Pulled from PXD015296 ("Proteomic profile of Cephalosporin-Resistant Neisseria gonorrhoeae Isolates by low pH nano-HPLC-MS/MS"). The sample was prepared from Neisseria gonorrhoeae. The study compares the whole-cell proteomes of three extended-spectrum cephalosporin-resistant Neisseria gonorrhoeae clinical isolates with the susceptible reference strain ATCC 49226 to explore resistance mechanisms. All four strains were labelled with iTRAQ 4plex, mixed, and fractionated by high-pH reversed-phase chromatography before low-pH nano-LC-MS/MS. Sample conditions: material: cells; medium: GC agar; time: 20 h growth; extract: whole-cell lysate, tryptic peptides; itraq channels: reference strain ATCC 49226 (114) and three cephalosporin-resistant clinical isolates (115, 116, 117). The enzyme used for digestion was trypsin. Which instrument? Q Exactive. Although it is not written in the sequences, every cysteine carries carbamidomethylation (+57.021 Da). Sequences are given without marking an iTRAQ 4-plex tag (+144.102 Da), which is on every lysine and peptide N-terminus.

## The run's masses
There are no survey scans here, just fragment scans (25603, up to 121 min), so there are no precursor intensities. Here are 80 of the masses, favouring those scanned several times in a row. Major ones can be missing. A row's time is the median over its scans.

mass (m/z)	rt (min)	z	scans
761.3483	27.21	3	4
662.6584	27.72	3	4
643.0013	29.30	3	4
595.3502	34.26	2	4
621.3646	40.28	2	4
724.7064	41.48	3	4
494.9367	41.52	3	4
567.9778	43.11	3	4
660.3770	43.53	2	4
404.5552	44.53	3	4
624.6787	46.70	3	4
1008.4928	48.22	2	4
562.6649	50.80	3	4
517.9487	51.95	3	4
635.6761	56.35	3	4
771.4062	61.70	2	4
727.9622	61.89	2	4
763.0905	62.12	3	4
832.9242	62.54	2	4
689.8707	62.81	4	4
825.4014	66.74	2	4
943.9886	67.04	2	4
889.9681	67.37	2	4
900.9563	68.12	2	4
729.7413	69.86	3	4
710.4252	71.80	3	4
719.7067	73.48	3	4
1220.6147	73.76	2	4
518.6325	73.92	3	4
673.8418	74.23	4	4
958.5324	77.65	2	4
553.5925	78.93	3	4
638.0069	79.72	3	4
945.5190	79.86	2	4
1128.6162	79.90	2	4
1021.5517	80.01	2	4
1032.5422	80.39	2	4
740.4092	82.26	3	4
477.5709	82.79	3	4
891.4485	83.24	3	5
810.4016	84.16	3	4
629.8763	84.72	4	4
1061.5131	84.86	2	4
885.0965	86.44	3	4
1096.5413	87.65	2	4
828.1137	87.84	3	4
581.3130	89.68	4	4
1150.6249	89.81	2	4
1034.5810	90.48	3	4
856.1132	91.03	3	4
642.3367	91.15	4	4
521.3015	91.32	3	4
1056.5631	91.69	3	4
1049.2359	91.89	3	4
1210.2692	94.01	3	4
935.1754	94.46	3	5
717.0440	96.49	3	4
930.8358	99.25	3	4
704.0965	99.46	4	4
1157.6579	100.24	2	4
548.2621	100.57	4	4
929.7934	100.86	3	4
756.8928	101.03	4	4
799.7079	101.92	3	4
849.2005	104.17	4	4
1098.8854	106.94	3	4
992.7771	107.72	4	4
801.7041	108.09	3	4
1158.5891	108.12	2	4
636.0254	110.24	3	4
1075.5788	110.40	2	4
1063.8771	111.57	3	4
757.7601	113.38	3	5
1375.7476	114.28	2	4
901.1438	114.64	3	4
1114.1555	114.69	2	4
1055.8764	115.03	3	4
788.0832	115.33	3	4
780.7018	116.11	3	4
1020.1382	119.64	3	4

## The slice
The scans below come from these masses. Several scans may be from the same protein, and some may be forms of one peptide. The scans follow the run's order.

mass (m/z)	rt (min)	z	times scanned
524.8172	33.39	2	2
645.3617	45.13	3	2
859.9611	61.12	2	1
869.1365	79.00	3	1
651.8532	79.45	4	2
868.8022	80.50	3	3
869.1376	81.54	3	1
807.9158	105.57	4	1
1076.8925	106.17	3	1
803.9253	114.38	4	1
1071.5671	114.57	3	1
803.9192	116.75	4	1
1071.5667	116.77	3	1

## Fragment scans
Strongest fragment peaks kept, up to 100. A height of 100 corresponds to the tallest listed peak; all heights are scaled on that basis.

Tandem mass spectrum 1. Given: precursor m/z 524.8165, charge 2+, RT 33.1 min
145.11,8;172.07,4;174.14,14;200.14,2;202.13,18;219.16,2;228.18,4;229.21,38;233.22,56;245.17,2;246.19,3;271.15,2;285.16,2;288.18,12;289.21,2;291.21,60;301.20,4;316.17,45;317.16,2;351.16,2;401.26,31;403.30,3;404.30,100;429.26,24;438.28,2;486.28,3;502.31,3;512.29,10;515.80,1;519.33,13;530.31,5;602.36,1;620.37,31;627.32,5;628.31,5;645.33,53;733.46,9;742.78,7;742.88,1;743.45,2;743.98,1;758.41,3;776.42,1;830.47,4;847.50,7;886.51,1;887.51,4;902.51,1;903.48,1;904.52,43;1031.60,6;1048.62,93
Interpretation: GNITDIK
Chance of being right: 0.99
Peak assignments: [(145.11, "intact tag"), (174.14, "a1"), (202.13, "b1"), (288.18, "a2"), (291.21, "y1"), (316.17, "b2"), (401.26, "a3"), (404.30, "y2"), (429.26, "b3"), (512.29, "b4-H2O"), (519.33, "y3"), (530.31, "b4"), (602.36, "y4-H2O"), (620.37, "y4"), (627.32, "b5-H2O"), (628.31, "b5-NH3"), (645.33, "b5"), (733.46, "y5"), (758.41, "b6"), (830.47, "y6-NH3"), (847.50, "y6"), (1048.62, "prec")]

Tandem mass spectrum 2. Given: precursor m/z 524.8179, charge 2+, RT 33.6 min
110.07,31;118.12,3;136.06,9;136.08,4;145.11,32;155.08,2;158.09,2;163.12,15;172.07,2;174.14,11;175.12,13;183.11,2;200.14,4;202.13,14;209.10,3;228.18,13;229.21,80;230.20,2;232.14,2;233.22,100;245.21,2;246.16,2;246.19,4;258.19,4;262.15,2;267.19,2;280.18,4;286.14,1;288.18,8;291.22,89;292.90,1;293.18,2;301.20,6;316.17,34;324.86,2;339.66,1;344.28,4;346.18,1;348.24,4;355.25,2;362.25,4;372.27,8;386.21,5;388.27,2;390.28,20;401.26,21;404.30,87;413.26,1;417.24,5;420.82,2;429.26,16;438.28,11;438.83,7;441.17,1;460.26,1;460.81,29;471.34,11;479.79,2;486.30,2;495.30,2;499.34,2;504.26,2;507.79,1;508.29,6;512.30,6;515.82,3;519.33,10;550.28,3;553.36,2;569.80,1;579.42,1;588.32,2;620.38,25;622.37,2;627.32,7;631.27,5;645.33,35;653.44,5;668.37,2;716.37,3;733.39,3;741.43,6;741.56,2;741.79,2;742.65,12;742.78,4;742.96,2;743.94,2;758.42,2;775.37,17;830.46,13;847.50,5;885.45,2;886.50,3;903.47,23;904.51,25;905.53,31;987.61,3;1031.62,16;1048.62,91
The same precursor as scan 1. Recurring here: scan 1's b3, b5, b6, y1, y2, y3, y4 and y6.
Interpretation: GNITDIK
Chance of being right: 0.99
Peak assignments: [(145.11, "intact tag"), (174.14, "a1"), (202.13, "b1"), (288.18, "a2"), (291.22, "y1"), (316.17, "b2"), (401.26, "a3"), (404.30, "y2"), (429.26, "b3"), (512.30, "b4-H2O"), (515.82, "prec-H2O^2+"), (519.33, "y3"), (620.38, "y4"), (627.32, "b5-H2O"), (645.33, "b5"), (758.42, "b6"), (847.50, "y6"), (1048.62, "prec")]

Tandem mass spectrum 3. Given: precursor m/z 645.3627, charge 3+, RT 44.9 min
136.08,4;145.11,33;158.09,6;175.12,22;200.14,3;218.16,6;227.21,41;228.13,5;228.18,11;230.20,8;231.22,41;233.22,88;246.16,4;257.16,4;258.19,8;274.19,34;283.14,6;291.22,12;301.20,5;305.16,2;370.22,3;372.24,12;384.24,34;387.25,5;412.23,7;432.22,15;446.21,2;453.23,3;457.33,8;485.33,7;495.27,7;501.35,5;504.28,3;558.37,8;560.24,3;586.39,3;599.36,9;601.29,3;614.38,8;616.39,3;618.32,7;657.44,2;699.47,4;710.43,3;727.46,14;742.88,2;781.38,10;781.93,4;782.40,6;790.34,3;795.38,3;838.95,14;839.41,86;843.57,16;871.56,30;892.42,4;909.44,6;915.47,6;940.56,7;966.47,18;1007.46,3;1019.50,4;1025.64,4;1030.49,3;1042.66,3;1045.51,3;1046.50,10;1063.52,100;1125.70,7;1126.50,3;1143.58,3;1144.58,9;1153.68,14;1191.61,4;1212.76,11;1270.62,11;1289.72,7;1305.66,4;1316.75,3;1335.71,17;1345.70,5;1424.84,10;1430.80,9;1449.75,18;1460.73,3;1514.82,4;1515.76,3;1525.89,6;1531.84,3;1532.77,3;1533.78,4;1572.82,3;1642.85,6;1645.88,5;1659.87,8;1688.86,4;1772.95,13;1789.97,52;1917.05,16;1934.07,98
Interpretation: LNLNKPGQYNTEVR
Chance of being right: 0.99
Peak assignments: [(136.08, "immonium Y"), (145.11, "intact tag"), (158.09, "y1-NH3"), (175.12, "y1"), (230.20, "a1"), (257.16, "y2-NH3"), (258.19, "b1"), (274.19, "y2"), (283.14, "internal-PGQ"), (372.24, "b2"), (457.33, "a3"), (504.28, "y4"), (560.24, "internal-PGQYN"), (599.36, "b4"), (601.29, "y5-NH3"), (618.32, "y5"), (781.38, "y6"), (781.93, "y12^2+"), (838.95, "y13^2+"), (843.57, "a5"), (871.56, "b5"), (892.42, "y7-NH3"), (909.44, "y7"), (966.47, "y8"), (1025.64, "b7"), (1045.51, "y9-H2O"), (1046.50, "y9-NH3"), (1063.52, "y9"), (1316.75, "b9"), (1335.71, "y10"), (1430.80, "b10"), (1449.75, "y11"), (1514.82, "b11-NH3"), (1531.84, "b11"), (1934.07, "prec")]

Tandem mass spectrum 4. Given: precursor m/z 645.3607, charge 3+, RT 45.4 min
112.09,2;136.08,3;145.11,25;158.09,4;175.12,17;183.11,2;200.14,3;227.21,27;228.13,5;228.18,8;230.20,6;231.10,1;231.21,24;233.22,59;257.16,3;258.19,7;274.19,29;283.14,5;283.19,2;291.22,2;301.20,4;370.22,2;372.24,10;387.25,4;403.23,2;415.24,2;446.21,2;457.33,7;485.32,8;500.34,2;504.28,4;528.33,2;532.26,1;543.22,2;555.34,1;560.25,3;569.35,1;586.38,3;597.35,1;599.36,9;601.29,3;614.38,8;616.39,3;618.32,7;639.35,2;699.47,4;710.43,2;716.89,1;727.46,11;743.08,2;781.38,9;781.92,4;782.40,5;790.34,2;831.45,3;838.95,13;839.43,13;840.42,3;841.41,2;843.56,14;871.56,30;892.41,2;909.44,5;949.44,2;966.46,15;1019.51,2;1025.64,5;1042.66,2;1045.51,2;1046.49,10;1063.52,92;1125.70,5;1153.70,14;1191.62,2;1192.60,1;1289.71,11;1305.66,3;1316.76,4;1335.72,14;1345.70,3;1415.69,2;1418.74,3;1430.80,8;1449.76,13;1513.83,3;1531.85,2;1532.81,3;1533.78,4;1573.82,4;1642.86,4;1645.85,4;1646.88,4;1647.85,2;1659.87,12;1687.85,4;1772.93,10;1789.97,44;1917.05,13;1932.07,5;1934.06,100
Same precursor as scan 3. Recurring here: that scan's y6, y7, y8, y9, y10, y11, y12^2+ and y13^2+.
Interpretation: LNLNKPGQYNTEVR
Chance of being right: 0.99
Peak assignments: [(112.09, "immonium R-NH3"), (136.08, "immonium Y"), (145.11, "intact tag"), (158.09, "y1-NH3"), (175.12, "y1"), (200.14, "internal-NL-CO"), (228.13, "internal-NL"), (230.20, "a1"), (231.10, "internal-TE"), (257.16, "y2-NH3"), (258.19, "b1"), (274.19, "y2"), (283.14, "internal-PGQ"), (372.24, "b2"), (387.25, "internal-NK"), (403.23, "y3"), (457.33, "a3"), (485.32, "b3"), (504.28, "y4"), (532.26, "y9^2+"), (555.34, "internal-KPGQ"), (560.25, "internal-PGQYN"), (599.36, "b4"), (601.29, "y5-NH3"), (614.38, "internal-NLNK"), (618.32, "y5"), (639.35, "prec-H2O^3+"), (781.38, "y6"), (781.92, "y12^2+"), (838.95, "y13^2+"), (843.56, "a5"), (871.56, "b5"), (892.41, "y7-NH3"), (909.44, "y7"), (949.44, "y8-NH3"), (966.46, "y8"), (1025.64, "b7"), (1045.51, "y9-H2O"), (1046.49, "y9-NH3"), (1063.52, "y9"), (1125.70, "a8"), (1153.70, "b8"), (1316.76, "b9"), (1335.72, "y10"), (1430.80, "b10"), (1449.76, "y11"), (1513.83, "b11-H2O"), (1531.85, "b11"), (1659.87, "y13-NH3"), (1934.06, "prec")]

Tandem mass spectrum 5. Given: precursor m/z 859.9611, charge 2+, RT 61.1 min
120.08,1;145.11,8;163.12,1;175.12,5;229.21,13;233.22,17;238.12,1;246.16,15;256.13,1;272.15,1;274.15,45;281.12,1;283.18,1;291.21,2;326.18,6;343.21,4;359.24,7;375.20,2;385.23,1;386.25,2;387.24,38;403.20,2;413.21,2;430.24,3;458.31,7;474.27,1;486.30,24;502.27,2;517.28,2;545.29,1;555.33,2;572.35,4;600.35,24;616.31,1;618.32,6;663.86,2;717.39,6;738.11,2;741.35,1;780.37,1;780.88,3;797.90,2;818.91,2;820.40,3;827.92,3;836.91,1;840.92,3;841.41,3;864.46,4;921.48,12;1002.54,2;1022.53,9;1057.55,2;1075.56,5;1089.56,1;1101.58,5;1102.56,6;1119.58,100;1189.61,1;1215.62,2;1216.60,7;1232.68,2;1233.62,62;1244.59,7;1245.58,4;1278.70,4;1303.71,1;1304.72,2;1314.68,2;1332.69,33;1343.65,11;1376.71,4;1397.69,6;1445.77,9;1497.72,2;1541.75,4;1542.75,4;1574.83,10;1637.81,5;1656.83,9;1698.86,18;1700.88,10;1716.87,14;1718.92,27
Interpretation: EIVNPTGFVTSSPAR
Chance of being right: 0.99
Peak assignments: [(120.08, "immonium F"), (145.11, "intact tag"), (175.12, "y1"), (238.12, "internal-PTG-H2O"), (246.16, "y2"), (256.13, "internal-PTG"), (274.15, "b1"), (326.18, "y3-NH3"), (343.21, "y3"), (359.24, "a2"), (387.24, "b2"), (403.20, "internal-PTGF"), (413.21, "y4-NH3"), (430.24, "y4"), (458.31, "a3"), (486.30, "b3"), (502.27, "internal-PTGFV"), (517.28, "y5"), (572.35, "a4"), (600.35, "b4"), (618.32, "y6"), (717.39, "y7"), (864.46, "y8"), (921.48, "y9"), (1002.54, "b8"), (1022.53, "y10"), (1101.58, "y11-H2O"), (1102.56, "y11-NH3"), (1119.58, "y11"), (1215.62, "y12-H2O"), (1216.60, "y12-NH3"), (1233.62, "y12"), (1314.68, "y13-H2O"), (1332.69, "y13"), (1376.71, "b12"), (1445.77, "y14"), (1718.92, "prec")]

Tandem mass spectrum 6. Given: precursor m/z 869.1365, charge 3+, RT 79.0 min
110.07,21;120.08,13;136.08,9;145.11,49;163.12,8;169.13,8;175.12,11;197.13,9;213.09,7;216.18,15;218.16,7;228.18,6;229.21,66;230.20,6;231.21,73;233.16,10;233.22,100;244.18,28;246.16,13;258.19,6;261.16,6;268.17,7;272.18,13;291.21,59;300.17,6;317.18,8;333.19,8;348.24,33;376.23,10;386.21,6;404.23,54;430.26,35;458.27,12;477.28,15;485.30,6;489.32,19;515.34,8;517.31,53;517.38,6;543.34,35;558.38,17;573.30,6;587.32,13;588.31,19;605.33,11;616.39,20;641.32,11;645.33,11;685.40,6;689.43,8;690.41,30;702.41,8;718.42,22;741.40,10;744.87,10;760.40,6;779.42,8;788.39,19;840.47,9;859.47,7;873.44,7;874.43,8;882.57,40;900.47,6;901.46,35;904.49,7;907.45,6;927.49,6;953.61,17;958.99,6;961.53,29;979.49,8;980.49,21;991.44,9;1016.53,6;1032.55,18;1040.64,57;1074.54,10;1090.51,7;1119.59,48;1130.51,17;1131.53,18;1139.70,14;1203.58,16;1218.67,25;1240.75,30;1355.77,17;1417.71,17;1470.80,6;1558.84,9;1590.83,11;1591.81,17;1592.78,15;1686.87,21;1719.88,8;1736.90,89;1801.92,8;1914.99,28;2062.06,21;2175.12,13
Interpretation: VWIFIN[+0.9840]ESDDTVSAPARPAVK picked at isotope +1
Chance of being right: 0.90
Peak assignments: [(120.08, "immonium F"), (145.11, "intact tag"), (216.18, "a1"), (244.18, "b1"), (268.17, "internal-PAV"), (291.21, "y1"), (430.26, "b2"), (515.34, "a3"), (543.34, "b3"), (558.38, "y4"), (690.41, "b4"), (779.42, "y14^2+"), (882.57, "y7"), (901.46, "y16^2+"), (953.61, "y8"), (1040.64, "y9"), (1139.70, "y10"), (1240.75, "y11"), (1355.77, "y12"), (1470.80, "y13"), (1686.87, "y15"), (1801.92, "y16"), (1914.99, "y17"), (2062.06, "y18"), (2175.12, "y19")]

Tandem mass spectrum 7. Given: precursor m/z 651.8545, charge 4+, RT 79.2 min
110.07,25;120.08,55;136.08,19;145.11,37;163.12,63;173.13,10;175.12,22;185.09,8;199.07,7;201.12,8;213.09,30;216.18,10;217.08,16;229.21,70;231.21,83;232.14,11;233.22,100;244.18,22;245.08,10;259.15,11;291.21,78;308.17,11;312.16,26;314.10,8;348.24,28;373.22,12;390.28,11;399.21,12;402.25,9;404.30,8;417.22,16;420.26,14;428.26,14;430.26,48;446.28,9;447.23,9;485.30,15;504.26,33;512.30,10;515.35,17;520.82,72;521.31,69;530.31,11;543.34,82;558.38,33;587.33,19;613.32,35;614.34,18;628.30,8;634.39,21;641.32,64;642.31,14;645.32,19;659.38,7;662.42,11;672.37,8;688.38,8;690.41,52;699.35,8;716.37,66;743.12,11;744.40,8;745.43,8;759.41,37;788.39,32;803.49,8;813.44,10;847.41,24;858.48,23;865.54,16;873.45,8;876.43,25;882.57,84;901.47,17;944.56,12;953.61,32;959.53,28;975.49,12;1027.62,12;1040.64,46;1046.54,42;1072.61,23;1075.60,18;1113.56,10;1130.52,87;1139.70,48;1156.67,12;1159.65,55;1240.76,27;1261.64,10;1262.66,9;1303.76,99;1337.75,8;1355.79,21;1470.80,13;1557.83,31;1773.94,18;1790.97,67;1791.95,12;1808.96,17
Interpretation: VWIFIN[+0.9840]ESDDTVSAPARPAVK
Chance of being right: 0.80
Not ruled out: VWIFINESDDTVSAPARPAVK picked at isotope +1 0.10
Deamidation and a 13C precursor both add about 1 Da.
Peak assignments (top candidate): [(120.08, "immonium F"), (145.11, "intact tag"), (216.18, "a1"), (244.18, "b1"), (291.21, "y1"), (390.28, "y2"), (430.26, "b2"), (515.35, "a3"), (520.82, "y9^2+"), (543.34, "b3"), (558.38, "y4"), (662.42, "a4"), (690.41, "b4"), (803.49, "b5"), (865.54, "y7-NH3"), (882.57, "y7"), (901.47, "y16^2+"), (953.61, "y8"), (1040.64, "y9"), (1139.70, "y10"), (1240.76, "y11"), (1337.75, "y12-H2O"), (1355.79, "y12"), (1470.80, "y13"), (1557.83, "y14")]

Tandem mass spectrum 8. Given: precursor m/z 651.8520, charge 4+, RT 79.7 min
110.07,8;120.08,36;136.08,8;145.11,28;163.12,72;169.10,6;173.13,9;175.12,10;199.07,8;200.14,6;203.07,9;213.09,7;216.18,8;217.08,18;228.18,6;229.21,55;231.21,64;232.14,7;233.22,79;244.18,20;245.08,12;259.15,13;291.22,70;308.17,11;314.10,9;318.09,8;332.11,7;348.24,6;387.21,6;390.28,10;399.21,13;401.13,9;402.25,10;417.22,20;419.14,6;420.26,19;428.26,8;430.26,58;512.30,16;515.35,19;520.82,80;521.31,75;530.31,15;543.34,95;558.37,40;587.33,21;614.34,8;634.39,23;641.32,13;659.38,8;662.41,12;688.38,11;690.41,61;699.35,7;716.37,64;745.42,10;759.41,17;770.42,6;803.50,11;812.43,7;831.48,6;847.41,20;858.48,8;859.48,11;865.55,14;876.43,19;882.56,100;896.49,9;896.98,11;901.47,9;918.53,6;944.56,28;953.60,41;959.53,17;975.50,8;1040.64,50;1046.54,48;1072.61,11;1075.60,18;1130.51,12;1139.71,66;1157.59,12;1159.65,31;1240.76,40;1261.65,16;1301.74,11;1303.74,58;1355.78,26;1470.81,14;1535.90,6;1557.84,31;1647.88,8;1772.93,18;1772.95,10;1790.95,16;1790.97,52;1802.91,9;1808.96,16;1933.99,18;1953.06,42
Interpretation: VWIFIN[+0.9840]ESDDTVSAPARPAVK
Chance of being right: 0.98
Peak assignments: [(120.08, "immonium F"), (145.11, "intact tag"), (216.18, "a1"), (244.18, "b1"), (291.22, "y1"), (314.10, "internal-N[+0.9840]ES-H2O"), (318.09, "internal-SDD"), (332.11, "internal-N[+0.9840]ES"), (390.28, "y2"), (419.14, "internal-SDDT"), (430.26, "b2"), (515.35, "a3"), (520.82, "y9^2+"), (543.34, "b3"), (558.37, "y4"), (662.41, "a4"), (690.41, "b4"), (770.42, "y14-H2O^2+"), (803.50, "b5"), (882.56, "y7"), (901.47, "y16^2+"), (953.60, "y8"), (1040.64, "y9"), (1139.71, "y10"), (1157.59, "b20^2+"), (1240.76, "y11"), (1355.78, "y12"), (1470.81, "y13"), (1557.84, "y14")]

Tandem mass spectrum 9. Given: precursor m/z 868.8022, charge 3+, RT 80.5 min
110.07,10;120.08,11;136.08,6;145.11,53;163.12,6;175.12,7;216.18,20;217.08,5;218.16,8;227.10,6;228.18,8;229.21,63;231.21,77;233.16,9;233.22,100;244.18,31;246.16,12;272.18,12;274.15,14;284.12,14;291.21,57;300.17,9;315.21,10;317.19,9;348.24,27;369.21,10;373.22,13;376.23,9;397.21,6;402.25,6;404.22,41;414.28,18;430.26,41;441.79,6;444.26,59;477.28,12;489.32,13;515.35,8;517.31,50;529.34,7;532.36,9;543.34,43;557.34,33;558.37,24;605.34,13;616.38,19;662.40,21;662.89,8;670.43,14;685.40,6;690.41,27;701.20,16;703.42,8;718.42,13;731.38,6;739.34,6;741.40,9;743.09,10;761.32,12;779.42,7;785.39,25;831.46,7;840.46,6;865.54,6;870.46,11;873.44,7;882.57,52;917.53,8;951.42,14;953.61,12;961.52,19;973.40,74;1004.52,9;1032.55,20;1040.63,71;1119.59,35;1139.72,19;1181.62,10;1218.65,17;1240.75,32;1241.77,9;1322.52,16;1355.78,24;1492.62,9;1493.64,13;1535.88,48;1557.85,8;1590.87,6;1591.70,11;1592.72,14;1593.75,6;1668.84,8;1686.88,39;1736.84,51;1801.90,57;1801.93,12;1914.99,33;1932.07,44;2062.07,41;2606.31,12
The same neutral mass as scan 8, in a different charge state. Recurring here: that scan's y4, y7, y8, y9, y10, y11, y12 and y14.
Interpretation: VWIFIN[+0.9840]ESDDTVSAPARPAVK
Chance of being right: 0.60
Not ruled out: VWIFINESDDTVSAPARPAVK picked at isotope +1 0.30
Deamidation and a 13C precursor both add about 1 Da.
Peak assignments (top candidate): [(120.08, "immonium F"), (145.11, "intact tag"), (216.18, "a1"), (244.18, "b1"), (291.21, "y1"), (430.26, "b2"), (441.79, "y7^2+"), (515.35, "a3"), (543.34, "b3"), (558.37, "y4"), (690.41, "b4"), (779.42, "y14^2+"), (865.54, "y7-NH3"), (882.57, "y7"), (953.61, "y8"), (1040.63, "y9"), (1139.72, "y10"), (1240.75, "y11"), (1355.78, "y12"), (1557.85, "y14"), (1686.88, "y15"), (1801.90, "y16"), (1914.99, "y17"), (2062.07, "y18")]

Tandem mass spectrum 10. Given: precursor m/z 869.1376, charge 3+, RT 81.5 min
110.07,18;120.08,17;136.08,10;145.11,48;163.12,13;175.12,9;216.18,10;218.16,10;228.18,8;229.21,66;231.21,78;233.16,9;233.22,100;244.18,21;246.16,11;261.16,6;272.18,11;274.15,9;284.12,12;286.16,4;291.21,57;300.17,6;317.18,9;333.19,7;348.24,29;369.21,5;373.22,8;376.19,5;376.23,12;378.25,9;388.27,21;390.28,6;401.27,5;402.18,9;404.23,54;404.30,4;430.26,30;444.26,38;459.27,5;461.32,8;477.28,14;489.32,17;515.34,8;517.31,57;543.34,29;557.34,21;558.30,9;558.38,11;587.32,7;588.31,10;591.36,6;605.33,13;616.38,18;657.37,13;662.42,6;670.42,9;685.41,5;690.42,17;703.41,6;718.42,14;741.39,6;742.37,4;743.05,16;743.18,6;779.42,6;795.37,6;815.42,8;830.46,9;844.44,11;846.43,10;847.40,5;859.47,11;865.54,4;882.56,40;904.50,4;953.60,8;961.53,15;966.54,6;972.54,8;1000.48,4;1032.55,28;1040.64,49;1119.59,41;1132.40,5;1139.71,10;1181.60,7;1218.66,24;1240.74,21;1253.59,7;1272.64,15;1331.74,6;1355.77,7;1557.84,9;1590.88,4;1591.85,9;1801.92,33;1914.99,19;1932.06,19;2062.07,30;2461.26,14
Interpretation: VWIFIN[+0.9840]ESDDTVSAPARPAVK picked at isotope +1
Chance of being right: 0.55
Not ruled out: VWIFINESDDTVSAPARPAVK picked at isotope +2 0.35
Deamidation and a 13C precursor both add about 1 Da.
Peak assignments (top candidate): [(120.08, "immonium F"), (145.11, "intact tag"), (216.18, "a1"), (244.18, "b1"), (291.21, "y1"), (376.19, "internal-FIN[+0.9840]"), (390.28, "y2"), (430.26, "b2"), (461.32, "y3"), (515.34, "a3"), (543.34, "b3"), (558.38, "y4"), (662.42, "a4"), (690.42, "b4"), (779.42, "y14^2+"), (865.54, "y7-NH3"), (882.56, "y7"), (953.60, "y8"), (1040.64, "y9"), (1139.71, "y10"), (1240.74, "y11"), (1355.77, "y12"), (1557.84, "y14"), (1801.92, "y16"), (1914.99, "y17"), (2062.07, "y18")]

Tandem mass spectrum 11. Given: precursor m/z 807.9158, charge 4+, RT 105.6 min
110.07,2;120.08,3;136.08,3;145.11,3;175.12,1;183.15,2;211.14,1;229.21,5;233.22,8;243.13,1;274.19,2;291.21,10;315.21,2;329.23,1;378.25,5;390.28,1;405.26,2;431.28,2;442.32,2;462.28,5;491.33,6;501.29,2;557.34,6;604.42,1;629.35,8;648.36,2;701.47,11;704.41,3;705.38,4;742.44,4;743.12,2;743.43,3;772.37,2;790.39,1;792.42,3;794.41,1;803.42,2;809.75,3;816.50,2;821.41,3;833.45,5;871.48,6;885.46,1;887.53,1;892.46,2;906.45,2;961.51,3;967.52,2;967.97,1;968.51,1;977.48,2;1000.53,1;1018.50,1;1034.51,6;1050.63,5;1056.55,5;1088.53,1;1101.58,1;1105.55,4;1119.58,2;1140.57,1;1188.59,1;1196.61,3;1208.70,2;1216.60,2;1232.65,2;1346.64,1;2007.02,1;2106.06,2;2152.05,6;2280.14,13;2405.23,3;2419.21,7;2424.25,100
Interpretation: IALDFEQTGISM[+15.9949]DQQVLEYADPLLSK
Chance of being right: 0.90
Peak assignments: [(120.08, "immonium F"), (136.08, "immonium Y"), (145.11, "intact tag"), (274.19, "y1-NH3"), (291.21, "y1"), (329.23, "b2"), (378.25, "y2"), (442.32, "b3"), (491.33, "y3"), (557.34, "b4"), (604.42, "y4"), (701.47, "y5"), (704.41, "b5"), (803.42, "prec-H2O^4+"), (816.50, "y6"), (833.45, "b6"), (887.53, "y7"), (961.51, "b7"), (1101.58, "b9-H2O"), (1119.58, "b9"), (1232.65, "b10")]
Probable co-eluting peptide: AVWQLEQGASVAGANSGWGNK/3 at m/z 806.75, with b2 315.21, y2 405.26, y3 462.28, b3 501.29, b4 629.35, y4 648.36, y5 705.38, y6 792.42, b6 871.48, y7 906.45, y9 1034.51, b8 1056.55, y10 1105.55

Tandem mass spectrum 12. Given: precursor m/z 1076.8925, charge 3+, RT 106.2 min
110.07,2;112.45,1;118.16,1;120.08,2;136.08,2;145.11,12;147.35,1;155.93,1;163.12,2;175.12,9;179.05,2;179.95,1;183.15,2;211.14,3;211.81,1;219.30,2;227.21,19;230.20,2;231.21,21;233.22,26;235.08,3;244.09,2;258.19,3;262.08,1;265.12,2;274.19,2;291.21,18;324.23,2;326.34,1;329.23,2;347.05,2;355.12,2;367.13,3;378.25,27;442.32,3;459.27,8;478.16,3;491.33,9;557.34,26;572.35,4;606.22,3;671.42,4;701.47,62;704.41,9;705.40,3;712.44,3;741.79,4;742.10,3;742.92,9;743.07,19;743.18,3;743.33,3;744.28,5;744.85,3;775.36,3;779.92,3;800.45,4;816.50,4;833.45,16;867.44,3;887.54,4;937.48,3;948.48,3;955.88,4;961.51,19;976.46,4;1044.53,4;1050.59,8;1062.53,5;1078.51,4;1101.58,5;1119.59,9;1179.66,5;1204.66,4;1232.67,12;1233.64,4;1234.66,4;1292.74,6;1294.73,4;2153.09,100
The same neutral mass as scan 11, at another charge. The peaks in common include that scan's b9, b10, y1, y2, y3, y5, y6 and y7.
Interpretation: IALDFEQTGISM[+15.9949]DQQVLEYADPLLSK
Chance of being right: 0.99
Peak assignments: [(120.08, "immonium F"), (136.08, "immonium Y"), (145.11, "intact tag"), (183.15, "internal-PL-CO"), (211.14, "internal-PL"), (230.20, "a1"), (235.08, "internal-SM[+15.9949]"), (244.09, "internal-DQ"), (258.19, "b1"), (274.19, "y1-NH3"), (291.21, "y1"), (324.23, "internal-PLL"), (329.23, "b2"), (378.25, "y2"), (442.32, "b3"), (478.16, "internal-SM[+15.9949]DQ"), (491.33, "y3"), (557.34, "b4"), (701.47, "y5"), (704.41, "b5"), (816.50, "y6"), (833.45, "b6"), (887.54, "y7"), (961.51, "b7"), (1044.53, "b8-H2O"), (1050.59, "y8"), (1101.58, "b9-H2O"), (1119.59, "b9"), (1179.66, "y9"), (1232.67, "b10"), (1292.74, "y10")]

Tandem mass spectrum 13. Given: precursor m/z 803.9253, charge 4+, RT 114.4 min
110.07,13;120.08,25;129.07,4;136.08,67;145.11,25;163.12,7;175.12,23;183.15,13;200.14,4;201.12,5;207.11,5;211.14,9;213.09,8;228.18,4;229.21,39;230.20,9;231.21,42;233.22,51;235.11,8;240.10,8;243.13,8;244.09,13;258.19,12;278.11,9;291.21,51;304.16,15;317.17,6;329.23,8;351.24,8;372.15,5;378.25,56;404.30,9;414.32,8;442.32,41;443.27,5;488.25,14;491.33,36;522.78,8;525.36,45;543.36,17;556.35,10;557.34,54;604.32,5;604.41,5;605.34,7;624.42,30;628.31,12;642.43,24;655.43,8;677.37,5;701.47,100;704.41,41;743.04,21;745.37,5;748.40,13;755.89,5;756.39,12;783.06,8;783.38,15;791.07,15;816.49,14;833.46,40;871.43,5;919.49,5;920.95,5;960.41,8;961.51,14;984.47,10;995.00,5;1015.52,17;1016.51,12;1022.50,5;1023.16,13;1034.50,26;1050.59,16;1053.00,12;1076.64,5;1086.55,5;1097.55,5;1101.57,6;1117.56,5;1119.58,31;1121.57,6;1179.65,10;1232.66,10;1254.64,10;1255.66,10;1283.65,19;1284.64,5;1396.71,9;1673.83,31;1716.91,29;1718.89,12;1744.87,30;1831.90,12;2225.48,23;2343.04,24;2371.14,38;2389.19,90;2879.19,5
Relative to scan 11, the neutral mass is about 15.96 Da lighter. The peaks in common include that scan's b9, b10, y1, y2, y3, y4, y5 and y6.
Interpretation: IALDFEQTGISMDQQVLEYADPLLSK
Chance of being right: 0.99
Peak assignments: [(120.08, "immonium F"), (136.08, "immonium Y"), (145.11, "intact tag"), (230.20, "a1"), (258.19, "b1"), (291.21, "y1"), (329.23, "b2"), (351.24, "y5^2+"), (372.15, "internal-DQQ"), (378.25, "y2"), (414.32, "a3"), (442.32, "b3"), (491.33, "y3"), (557.34, "b4"), (604.41, "y4"), (701.47, "y5"), (704.41, "b5"), (816.49, "y6"), (833.46, "b6"), (961.51, "b7"), (1050.59, "y8"), (1101.57, "b9-H2O"), (1119.58, "b9"), (1179.65, "y9"), (1232.66, "b10")]

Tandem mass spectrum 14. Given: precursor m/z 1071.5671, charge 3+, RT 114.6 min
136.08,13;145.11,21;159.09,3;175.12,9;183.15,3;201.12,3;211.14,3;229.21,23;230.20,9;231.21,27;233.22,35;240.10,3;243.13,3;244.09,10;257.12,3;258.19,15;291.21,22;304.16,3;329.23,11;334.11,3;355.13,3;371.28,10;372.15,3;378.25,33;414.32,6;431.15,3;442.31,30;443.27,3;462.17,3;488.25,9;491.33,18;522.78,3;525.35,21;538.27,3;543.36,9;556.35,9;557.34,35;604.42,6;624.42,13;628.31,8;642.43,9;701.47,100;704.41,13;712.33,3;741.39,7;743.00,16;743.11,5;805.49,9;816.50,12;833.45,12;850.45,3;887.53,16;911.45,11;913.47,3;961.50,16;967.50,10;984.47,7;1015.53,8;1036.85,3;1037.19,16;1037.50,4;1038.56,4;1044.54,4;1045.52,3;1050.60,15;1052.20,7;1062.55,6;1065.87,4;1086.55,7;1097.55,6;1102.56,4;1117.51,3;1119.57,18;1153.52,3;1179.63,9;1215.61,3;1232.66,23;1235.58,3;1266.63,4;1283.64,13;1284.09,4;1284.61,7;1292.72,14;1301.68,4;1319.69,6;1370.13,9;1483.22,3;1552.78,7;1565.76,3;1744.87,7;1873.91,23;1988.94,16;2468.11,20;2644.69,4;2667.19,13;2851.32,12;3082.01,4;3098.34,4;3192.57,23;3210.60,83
Same neutral mass as scan 13, at another charge and at about the same time. Recurring here: that scan's y1, y2, y3, y4, y5, y6, y8 and y9.
Interpretation: IALDFEQTGISMDQQVLEYADPLLSK
Chance of being right: 0.90
Peak assignments: [(136.08, "immonium Y"), (145.11, "intact tag"), (183.15, "internal-PL-CO"), (201.12, "internal-IS"), (211.14, "internal-PL"), (230.20, "a1"), (243.13, "internal-LE"), (244.09, "internal-DQ"), (257.12, "internal-QQ"), (258.19, "b1"), (291.21, "y1"), (329.23, "b2"), (334.11, "internal-SMD"), (372.15, "internal-DQQ"), (378.25, "y2"), (414.32, "a3"), (442.31, "b3"), (462.17, "internal-SMDQ"), (491.33, "y3"), (557.34, "b4"), (604.42, "y4"), (701.47, "y5"), (704.41, "b5"), (816.50, "y6"), (833.45, "b6"), (887.53, "y7"), (961.50, "b7"), (1038.56, "y17-H2O^2+"), (1044.54, "b8-H2O"), (1045.52, "b8-NH3"), (1050.60, "y8"), (1062.55, "b8"), (1065.87, "prec-NH3^3+"), (1102.56, "b9-NH3"), (1119.57, "b9"), (1179.63, "y9"), (1232.66, "b10"), (1292.72, "y10"), (1301.68, "b11-H2O"), (1319.69, "b11"), (1565.76, "b13")]

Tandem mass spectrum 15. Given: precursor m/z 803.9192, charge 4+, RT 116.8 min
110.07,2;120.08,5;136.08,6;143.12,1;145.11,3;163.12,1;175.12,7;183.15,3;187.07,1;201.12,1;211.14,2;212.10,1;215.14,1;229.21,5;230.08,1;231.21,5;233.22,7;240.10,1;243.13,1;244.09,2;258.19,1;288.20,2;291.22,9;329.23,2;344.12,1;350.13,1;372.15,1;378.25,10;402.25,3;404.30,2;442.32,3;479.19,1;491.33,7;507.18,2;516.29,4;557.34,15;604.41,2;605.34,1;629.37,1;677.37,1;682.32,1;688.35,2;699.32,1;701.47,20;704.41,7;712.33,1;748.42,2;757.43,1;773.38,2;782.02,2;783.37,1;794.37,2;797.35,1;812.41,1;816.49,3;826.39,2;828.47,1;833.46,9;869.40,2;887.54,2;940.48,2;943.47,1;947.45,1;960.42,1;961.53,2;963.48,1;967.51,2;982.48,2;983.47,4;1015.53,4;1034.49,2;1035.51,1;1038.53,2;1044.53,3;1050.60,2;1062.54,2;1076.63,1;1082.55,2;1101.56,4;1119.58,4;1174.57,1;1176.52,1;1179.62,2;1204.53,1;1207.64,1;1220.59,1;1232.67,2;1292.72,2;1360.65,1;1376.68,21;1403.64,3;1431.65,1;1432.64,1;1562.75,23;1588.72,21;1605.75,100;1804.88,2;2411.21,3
The same precursor as scan 13, but 2 min later. Shared peaks include scan 13's b10, y1, y2, y3, y4, y5, y6 and y8.
Interpretation: IALDFEQTGISMDQQVLEYADPLLSK
Chance of being right: 0.99
Peak assignments: [(120.08, "immonium F"), (136.08, "immonium Y"), (145.11, "intact tag"), (258.19, "b1"), (291.22, "y1"), (329.23, "b2"), (350.13, "internal-YAD"), (372.15, "internal-DQQ"), (378.25, "y2"), (442.32, "b3"), (491.33, "y3"), (557.34, "b4"), (604.41, "y4"), (701.47, "y5"), (704.41, "b5"), (816.49, "y6"), (833.46, "b6"), (887.54, "y7"), (1038.53, "y17-H2O^2+"), (1050.60, "y8"), (1101.56, "b9-H2O"), (1119.58, "b9"), (1232.67, "b10"), (1292.72, "y10"), (1804.88, "b15-NH3")]

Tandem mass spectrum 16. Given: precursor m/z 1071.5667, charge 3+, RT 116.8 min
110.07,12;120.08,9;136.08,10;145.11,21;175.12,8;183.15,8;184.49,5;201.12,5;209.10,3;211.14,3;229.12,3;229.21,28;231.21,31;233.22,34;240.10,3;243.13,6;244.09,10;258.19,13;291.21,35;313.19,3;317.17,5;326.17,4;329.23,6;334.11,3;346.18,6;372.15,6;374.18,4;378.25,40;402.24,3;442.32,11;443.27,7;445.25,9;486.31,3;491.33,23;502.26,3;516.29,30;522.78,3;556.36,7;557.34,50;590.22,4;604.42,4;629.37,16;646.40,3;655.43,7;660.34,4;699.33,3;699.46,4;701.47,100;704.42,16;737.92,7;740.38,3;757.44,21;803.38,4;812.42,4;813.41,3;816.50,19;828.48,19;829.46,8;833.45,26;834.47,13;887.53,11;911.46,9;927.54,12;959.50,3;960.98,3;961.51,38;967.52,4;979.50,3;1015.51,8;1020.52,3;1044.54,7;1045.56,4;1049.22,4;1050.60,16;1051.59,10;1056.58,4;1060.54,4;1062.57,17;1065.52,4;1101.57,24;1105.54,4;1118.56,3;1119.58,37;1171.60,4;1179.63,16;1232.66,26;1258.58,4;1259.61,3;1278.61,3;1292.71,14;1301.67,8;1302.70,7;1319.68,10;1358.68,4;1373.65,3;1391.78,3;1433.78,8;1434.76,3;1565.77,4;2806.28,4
The same precursor as scan 14, but 2 min later. Recurring here: scan 14's y3, y4, y5, y6, y7, y8, y9 and y10.
Interpretation: IALDFEQTGISMDQQVLEYADPLLSK
Chance of being right: 0.90
Peak assignments: [(120.08, "immonium F"), (136.08, "immonium Y"), (145.11, "intact tag"), (183.15, "internal-PL-CO"), (201.12, "internal-IS"), (211.14, "internal-PL"), (229.12, "internal-LD"), (243.13, "internal-LE"), (244.09, "internal-DQ"), (258.19, "b1"), (291.21, "y1"), (326.17, "internal-DPL"), (329.23, "b2"), (334.11, "internal-SMD"), (372.15, "internal-DQQ"), (378.25, "y2"), (442.32, "b3"), (491.33, "y3"), (557.34, "b4"), (604.42, "y4"), (701.47, "y5"), (704.42, "b5"), (816.50, "y6"), (833.45, "b6"), (887.53, "y7"), (961.51, "b7"), (1044.54, "b8-H2O"), (1050.60, "y8"), (1062.57, "b8"), (1101.57, "b9-H2O"), (1119.58, "b9"), (1179.63, "y9"), (1232.66, "b10"), (1292.71, "y10"), (1301.67, "b11-H2O"), (1319.68, "b11"), (1391.78, "y11"), (1565.77, "b13")]

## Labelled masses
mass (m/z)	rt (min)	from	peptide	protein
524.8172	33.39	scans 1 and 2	GNITDIK	pilQ
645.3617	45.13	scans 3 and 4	LNLNKPGQYNTEVR	pilQ
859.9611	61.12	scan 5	EIVNPTGFVTSSPAR	pilQ
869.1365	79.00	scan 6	VWIFIN[+0.9840]ESDDTVSAPARPAVK picked at isotope +1	pilQ
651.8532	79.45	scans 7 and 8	VWIFIN[+0.9840]ESDDTVSAPARPAVK	pilQ
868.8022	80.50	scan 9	VWIFIN[+0.9840]ESDDTVSAPARPAVK (uncertain)	pilQ
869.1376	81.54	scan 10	VWIFIN[+0.9840]ESDDTVSAPARPAVK picked at isotope +1 (uncertain)	pilQ
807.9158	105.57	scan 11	IALDFEQTGISM[+15.9949]DQQVLEYADPLLSK	pilQ
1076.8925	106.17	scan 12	IALDFEQTGISM[+15.9949]DQQVLEYADPLLSK	pilQ
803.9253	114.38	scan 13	IALDFEQTGISMDQQVLEYADPLLSK	pilQ
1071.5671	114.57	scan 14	IALDFEQTGISMDQQVLEYADPLLSK	pilQ
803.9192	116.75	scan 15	IALDFEQTGISMDQQVLEYADPLLSK	pilQ
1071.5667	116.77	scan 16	IALDFEQTGISMDQQVLEYADPLLSK	pilQ

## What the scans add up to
- Scans 1, 2, 3, 4, 5, 6, 7, 8, 9, 10, 11, 12, 13, 14, 15 and 16: 5 peptides of Type IV pilus biogenesis and competence protein PilQ (pilQ, Q5FAD2). These scans cover residues 25-31, 49-89, 103-116 and 120-140 of its 723 residues.